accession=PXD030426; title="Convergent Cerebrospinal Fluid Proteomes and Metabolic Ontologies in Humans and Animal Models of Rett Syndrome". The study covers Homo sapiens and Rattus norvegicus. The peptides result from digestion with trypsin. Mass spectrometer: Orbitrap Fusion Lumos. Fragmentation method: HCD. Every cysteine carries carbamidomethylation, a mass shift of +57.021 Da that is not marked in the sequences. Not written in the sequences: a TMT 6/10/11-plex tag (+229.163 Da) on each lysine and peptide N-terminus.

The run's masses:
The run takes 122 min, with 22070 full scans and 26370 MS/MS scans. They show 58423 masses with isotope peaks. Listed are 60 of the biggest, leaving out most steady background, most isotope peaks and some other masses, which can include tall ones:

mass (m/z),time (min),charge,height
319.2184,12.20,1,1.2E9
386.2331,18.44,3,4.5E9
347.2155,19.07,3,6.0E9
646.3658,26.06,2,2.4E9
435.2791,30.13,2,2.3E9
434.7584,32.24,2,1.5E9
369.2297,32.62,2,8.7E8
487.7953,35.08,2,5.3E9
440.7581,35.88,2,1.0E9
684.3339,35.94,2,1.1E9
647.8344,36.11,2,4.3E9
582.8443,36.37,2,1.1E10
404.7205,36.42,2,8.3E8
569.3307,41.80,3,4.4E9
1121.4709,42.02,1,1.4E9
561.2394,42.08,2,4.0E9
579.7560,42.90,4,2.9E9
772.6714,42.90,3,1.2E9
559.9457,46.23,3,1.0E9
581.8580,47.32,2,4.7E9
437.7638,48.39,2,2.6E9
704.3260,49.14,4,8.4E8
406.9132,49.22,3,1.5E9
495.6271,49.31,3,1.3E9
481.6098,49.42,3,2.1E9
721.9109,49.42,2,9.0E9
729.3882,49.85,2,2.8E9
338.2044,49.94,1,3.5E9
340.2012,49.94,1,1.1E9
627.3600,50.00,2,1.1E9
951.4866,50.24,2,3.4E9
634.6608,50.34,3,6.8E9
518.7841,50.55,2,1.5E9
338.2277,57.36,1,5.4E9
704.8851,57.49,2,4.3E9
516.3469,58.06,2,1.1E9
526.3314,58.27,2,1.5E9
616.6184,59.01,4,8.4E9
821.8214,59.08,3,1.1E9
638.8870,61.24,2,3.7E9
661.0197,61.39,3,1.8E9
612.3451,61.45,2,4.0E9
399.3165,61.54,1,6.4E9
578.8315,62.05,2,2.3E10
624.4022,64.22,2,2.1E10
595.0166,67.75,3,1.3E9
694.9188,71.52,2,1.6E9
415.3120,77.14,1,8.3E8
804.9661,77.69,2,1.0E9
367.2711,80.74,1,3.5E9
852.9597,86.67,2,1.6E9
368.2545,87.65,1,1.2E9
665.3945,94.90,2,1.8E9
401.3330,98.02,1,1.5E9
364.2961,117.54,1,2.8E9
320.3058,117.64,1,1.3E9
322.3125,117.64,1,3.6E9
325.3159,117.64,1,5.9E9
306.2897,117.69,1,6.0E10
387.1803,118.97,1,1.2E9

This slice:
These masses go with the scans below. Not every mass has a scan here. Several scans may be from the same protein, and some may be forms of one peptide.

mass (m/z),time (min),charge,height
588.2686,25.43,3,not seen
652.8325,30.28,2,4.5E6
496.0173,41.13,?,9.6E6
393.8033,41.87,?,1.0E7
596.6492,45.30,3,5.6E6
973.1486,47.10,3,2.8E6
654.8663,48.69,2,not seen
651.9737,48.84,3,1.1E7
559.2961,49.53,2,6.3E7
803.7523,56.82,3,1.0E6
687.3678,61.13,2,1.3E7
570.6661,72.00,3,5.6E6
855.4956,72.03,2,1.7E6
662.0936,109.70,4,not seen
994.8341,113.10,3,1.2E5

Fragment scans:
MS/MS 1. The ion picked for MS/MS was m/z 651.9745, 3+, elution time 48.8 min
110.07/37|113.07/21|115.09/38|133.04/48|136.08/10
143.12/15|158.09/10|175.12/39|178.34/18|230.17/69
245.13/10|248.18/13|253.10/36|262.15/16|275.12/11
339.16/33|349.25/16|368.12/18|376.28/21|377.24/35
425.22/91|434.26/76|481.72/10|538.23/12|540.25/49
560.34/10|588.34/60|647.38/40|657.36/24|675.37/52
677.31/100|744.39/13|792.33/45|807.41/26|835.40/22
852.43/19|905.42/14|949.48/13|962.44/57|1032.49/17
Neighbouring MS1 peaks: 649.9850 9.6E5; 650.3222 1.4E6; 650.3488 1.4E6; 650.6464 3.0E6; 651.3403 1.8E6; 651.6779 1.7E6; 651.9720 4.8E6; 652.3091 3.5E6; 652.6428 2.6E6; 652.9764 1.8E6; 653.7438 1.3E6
Assignment: FGPGSCRGLDHDYSR isolated at M+1, probability 0.90
Peak annotations: immonium H 110.07, immonium C(cam) 133.04, immonium Y 136.08, y1-NH3 158.09, y1 175.12, cleaved tag 230.17, y2-NH3 245.13, int. DH 253.10, y2 262.15, y5++ 339.16, a1 349.25, int. DHD 368.12, b1 377.24, y3 425.22, b2 434.26, y8++ 481.72, y4 540.25, a4 560.34, b4 588.34, a5 647.38, b5-H2O 657.36, b5 675.37, y5 677.31, y6 792.33, a6 807.41, b6 835.40, y7 905.42, y8 962.44

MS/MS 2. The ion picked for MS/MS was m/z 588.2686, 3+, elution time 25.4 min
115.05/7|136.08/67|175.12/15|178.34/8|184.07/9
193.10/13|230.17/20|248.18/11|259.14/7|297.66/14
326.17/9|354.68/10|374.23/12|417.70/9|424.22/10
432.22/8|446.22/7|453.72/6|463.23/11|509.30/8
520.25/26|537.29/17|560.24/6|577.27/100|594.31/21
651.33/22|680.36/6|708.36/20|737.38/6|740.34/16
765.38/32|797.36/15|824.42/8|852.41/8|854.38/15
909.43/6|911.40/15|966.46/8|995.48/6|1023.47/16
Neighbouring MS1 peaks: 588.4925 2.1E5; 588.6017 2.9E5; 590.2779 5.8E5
Assignment: GSYGGGGSGGGYGGGSGSR, probability 0.99
Peak annotations: int. GG 115.05, immonium Y 136.08, y1 175.12, cleaved tag 230.17, b2 374.23, y5 463.23, a3 509.30, y6 520.25, b3 537.29, y7-NH3 560.24, y7 577.27, b4 594.31, b5 651.33, a6 680.36, b6 708.36, a7 737.38, y8 740.34, b7 765.38, y9 797.36, a8 824.42, b8 852.41, y10 854.38, b9 909.43, y11 911.40, b10 966.46, a11 995.48, b11 1023.47

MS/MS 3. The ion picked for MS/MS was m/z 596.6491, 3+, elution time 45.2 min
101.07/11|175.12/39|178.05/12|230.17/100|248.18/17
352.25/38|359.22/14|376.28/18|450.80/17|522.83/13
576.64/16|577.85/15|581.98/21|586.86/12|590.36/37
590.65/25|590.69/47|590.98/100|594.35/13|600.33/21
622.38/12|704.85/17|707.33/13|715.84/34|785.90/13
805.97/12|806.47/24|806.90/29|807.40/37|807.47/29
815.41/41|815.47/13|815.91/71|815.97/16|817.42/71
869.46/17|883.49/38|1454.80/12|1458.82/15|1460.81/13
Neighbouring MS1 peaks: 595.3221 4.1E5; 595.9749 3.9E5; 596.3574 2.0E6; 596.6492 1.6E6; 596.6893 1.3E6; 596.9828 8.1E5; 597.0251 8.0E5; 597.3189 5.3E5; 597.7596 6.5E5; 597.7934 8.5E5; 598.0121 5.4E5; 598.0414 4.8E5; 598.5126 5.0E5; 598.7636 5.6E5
Assignment: no peptide assigned

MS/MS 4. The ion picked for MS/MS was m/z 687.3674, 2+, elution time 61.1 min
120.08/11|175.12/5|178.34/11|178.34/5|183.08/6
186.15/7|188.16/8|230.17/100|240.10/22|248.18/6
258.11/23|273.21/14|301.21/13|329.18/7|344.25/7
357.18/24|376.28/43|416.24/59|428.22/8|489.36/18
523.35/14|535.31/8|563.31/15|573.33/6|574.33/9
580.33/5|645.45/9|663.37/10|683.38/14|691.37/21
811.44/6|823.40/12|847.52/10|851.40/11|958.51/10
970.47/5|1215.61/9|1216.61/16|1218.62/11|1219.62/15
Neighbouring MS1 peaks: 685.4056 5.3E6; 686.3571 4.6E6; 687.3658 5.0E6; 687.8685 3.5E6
Assignment: ADFQCFK, probability 0.99
Peak annotations: immonium F 120.08, cleaved tag 230.17, a1 273.21, b1 301.21, y1 376.28, b2 416.24, y2 523.35, a3 535.31, b3 563.31, a4 663.37, y3 683.38, b4 691.37, y4 811.44, a5 823.40, b5 851.40, y5 958.51

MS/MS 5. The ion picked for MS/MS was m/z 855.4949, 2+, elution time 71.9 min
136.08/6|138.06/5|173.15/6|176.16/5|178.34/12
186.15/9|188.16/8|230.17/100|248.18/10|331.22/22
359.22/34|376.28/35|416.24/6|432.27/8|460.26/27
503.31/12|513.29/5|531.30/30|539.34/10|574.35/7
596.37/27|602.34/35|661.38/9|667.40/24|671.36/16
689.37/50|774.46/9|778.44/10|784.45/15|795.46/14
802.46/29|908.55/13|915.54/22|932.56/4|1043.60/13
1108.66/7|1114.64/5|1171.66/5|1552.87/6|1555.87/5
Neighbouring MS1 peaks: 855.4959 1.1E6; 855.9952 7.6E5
Assignment: ETAASLLQAGYK, probability 0.99
Peak annotations: immonium Y 136.08, cleaved tag 230.17, a1 331.22, b1 359.22, y1 376.28, a2 432.27, b2 460.26, a3 503.31, b3-H2O 513.29, b3 531.30, y2 539.34, a4 574.35, y3 596.37, b4 602.34, a5 661.38, y4 667.40, b5-H2O 671.36, b5 689.37, a6 774.46, y5-NH3 778.44, b6-H2O 784.45, y5 795.46, b6 802.46, y6 908.55, b7 915.54, b8 1043.60, y8 1108.66, b9 1114.64, b10 1171.66

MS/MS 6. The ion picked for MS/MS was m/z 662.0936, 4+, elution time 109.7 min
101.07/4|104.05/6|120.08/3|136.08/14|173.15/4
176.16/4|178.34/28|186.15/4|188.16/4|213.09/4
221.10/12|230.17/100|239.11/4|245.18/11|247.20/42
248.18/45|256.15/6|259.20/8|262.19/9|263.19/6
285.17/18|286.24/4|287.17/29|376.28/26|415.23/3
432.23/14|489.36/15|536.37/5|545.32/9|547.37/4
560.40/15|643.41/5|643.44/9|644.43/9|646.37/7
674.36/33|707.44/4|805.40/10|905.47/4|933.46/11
Assignment: SDLEMQYETLQEELM(+15.99)ALK, probability 0.99
Peak annotations: immonium Q 101.07, immonium M 104.05, immonium Y 136.08, cleaved tag 230.17, y2++ 245.18, y1 376.28, b2 432.23, y2 489.36, b3 545.32, y3 560.40, y4-CH4SO 643.44, a4 646.37, b4 674.36, y4 707.44, b5 805.40, a6 905.47, b6 933.46

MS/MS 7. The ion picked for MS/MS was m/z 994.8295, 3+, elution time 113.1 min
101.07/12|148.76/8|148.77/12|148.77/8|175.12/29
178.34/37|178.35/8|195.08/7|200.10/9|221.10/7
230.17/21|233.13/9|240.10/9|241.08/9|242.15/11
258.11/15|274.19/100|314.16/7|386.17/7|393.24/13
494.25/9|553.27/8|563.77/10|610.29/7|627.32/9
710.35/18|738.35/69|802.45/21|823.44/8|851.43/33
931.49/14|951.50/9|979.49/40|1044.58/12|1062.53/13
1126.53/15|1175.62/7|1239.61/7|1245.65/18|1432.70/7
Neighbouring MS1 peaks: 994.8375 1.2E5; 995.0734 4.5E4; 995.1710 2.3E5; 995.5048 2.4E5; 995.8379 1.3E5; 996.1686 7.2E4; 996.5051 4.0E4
Assignment: YCGQLQM(+15.99)IQEQISNLEAQITDVR, probability 0.99
Peak annotations: immonium Q 101.07, y1 175.12, int. AQ 200.10, cleaved tag 230.17, int. QE-H2O 240.10, int. QL 242.15, int. QE 258.11, y2 274.19, int. QEQ 386.17, b1 393.24, b2 553.27, b3 610.29, a4 710.35, b4 738.35, y7 802.45, a5 823.44, b5 851.43, y8 931.49, a6 951.50, b6 979.49, y9 1044.58, b7-CH4SO 1062.53, b7 1126.53, b8-CH4SO 1175.62, b8 1239.61, y11 1245.65

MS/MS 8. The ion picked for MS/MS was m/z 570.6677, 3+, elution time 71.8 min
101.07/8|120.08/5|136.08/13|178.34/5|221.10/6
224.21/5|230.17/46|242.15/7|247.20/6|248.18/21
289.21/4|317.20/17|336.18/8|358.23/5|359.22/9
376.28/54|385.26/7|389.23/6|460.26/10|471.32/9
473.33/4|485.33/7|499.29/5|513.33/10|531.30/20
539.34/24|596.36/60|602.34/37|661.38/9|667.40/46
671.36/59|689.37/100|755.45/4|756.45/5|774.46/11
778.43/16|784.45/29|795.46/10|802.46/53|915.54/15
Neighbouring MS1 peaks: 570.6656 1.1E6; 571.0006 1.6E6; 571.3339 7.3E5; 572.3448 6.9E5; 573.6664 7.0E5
The same neutral mass as scan 5, at another charge and at about the same time. Recurring here: scan 5's b5, b6, b7, y1, y2, y3, y4 and y5.
Assignment: ETAASLLQAGYK, probability 0.99
Peak annotations: immonium Q 101.07, immonium Y 136.08, cleaved tag 230.17, int. LQ 242.15, b1 359.22, y1 376.28, b2 460.26, b3 531.30, y2 539.34, y3 596.36, b4 602.34, a5 661.38, y4 667.40, b5-H2O 671.36, b5 689.37, a6 774.46, y5-NH3 778.43, b6-H2O 784.45, y5 795.46, b6 802.46, b7 915.54

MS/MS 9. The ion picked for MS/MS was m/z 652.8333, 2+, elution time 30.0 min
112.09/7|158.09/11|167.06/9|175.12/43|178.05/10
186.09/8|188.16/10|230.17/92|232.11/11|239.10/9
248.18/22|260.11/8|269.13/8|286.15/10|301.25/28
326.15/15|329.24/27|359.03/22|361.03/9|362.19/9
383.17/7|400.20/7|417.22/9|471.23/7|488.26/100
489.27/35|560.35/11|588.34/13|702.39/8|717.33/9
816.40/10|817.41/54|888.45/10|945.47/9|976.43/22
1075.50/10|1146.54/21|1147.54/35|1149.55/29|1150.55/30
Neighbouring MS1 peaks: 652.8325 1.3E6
Assignment: VCVNDAGGQR, probability 0.99
Peak annotations: immonium R-NH3 112.09, y1-NH3 158.09, y1 175.12, int. GQ 186.09, cleaved tag 230.17, int. CV-CO 232.11, int. CV 260.11, y2-NH3 286.15, a1 301.25, b1 329.24, y4-NH3 400.20, y4 417.22, y5-NH3 471.23, y5 488.26, b2 489.27, a3 560.35, b3 588.34, b4 702.39, y7 717.33, y8 816.40, b5 817.41, b6 888.45, b7 945.47, y9 976.43

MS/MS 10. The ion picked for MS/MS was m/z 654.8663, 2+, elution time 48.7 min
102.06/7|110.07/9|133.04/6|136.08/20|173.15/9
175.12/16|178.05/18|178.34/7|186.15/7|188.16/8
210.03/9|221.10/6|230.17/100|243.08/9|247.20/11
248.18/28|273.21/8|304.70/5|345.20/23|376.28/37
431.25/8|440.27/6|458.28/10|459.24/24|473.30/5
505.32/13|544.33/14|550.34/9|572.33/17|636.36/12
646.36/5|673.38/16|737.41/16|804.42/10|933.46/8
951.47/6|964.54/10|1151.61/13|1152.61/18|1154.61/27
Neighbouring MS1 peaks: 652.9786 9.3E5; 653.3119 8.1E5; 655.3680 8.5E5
Assignment: DNLTMEK, probability 0.99
Peak annotations: immonium E 102.06, cleaved tag 230.17, b1 345.20, y1 376.28, a2 431.25, b2 459.24, y2 505.32, a3 544.33, b3 572.33, y3 636.36, p-NH3++ 646.36, b4 673.38, y4 737.41, b5 804.42, b6 933.46, y6 964.54

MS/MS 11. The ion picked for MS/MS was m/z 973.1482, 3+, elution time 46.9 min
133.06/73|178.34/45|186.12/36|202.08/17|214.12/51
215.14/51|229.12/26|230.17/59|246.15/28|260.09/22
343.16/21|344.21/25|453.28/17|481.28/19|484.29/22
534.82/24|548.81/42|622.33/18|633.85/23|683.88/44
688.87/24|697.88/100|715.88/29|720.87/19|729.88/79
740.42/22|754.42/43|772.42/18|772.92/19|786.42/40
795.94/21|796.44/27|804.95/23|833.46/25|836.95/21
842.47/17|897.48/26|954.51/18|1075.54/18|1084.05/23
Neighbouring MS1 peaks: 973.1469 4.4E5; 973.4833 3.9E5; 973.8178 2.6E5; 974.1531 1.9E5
Assignment: NHKEEM(+15.99)SQLTGQNSGDVNVEIN, probability 0.90
Peak annotations: y1 133.06, y2-NH3 229.12, cleaved tag 230.17, y2 246.15, int. SGD 260.09, int. NVE 343.16, b1 344.21, a2 453.28, b2 481.28, b4++ 484.29, b5++ 548.81, b6++ 622.33, b8-H2O++ 720.87, b8++ 729.88, b9++ 786.42, b10++ 836.95

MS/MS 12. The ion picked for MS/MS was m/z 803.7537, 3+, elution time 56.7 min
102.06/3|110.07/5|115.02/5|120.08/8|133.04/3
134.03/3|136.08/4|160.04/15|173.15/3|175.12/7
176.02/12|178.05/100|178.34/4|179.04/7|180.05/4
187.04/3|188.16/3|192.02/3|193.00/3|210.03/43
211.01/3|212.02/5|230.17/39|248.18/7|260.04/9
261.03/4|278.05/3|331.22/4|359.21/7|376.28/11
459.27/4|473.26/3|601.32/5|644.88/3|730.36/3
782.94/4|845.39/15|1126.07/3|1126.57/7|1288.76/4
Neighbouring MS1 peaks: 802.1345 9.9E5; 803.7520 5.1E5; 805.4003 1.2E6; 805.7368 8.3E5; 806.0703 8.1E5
Assignment: EGGQEDFESSGAGKIGLGGR, probability 0.90
Peak annotations: immonium E 102.06, immonium F 120.08, y1 175.12, cleaved tag 230.17, a1 331.22, b1 359.21, y5 459.27, b3 473.26, b4 601.32, y12++ 644.88, b5 730.36, y14++ 782.94, b6 845.39, y12 1288.76

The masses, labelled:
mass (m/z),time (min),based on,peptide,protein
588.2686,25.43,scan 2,GSYGGGGSGGGYGGGSGSR,KRT9 (or a close relative)
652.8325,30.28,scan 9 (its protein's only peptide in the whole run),VCVNDAGGQR,SEMA3G (rests on one peptide)
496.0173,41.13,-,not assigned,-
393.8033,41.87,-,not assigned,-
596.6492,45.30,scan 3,not assigned,-
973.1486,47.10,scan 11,NHKEEM(+15.99)SQLTGQNSGDVNVEIN,KRT9 (or a close relative)
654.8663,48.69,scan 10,DNLTMEK,KRT9 (or a close relative)
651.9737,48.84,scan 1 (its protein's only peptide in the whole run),FGPGSCRGLDHDYSR isolated at M+1,KRT27 (or a close relative) (rests on one peptide)
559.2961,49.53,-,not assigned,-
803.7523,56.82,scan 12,EGGQEDFESSGAGKIGLGGR,KRT9 (or a close relative)
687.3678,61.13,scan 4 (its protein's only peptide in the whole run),ADFQCFK,COL15A1 (rests on one peptide)
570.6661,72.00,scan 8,ETAASLLQAGYK,F2
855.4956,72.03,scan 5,ETAASLLQAGYK,F2
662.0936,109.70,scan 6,SDLEMQYETLQEELM(+15.99)ALK,KRT9 (or a close relative)
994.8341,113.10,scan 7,YCGQLQM(+15.99)IQEQISNLEAQITDVR,KRT9 (or a close relative)

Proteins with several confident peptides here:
- Scans 2, 6, 7, 10, 11 and 12: 6 peptides of Keratin, type I cytoskeletal 9 (KRT9, P35527, Homo sapiens). These scans cover residues 265-289, 291-312, 405-427, 459-478 and 495-513 of its 623 residues.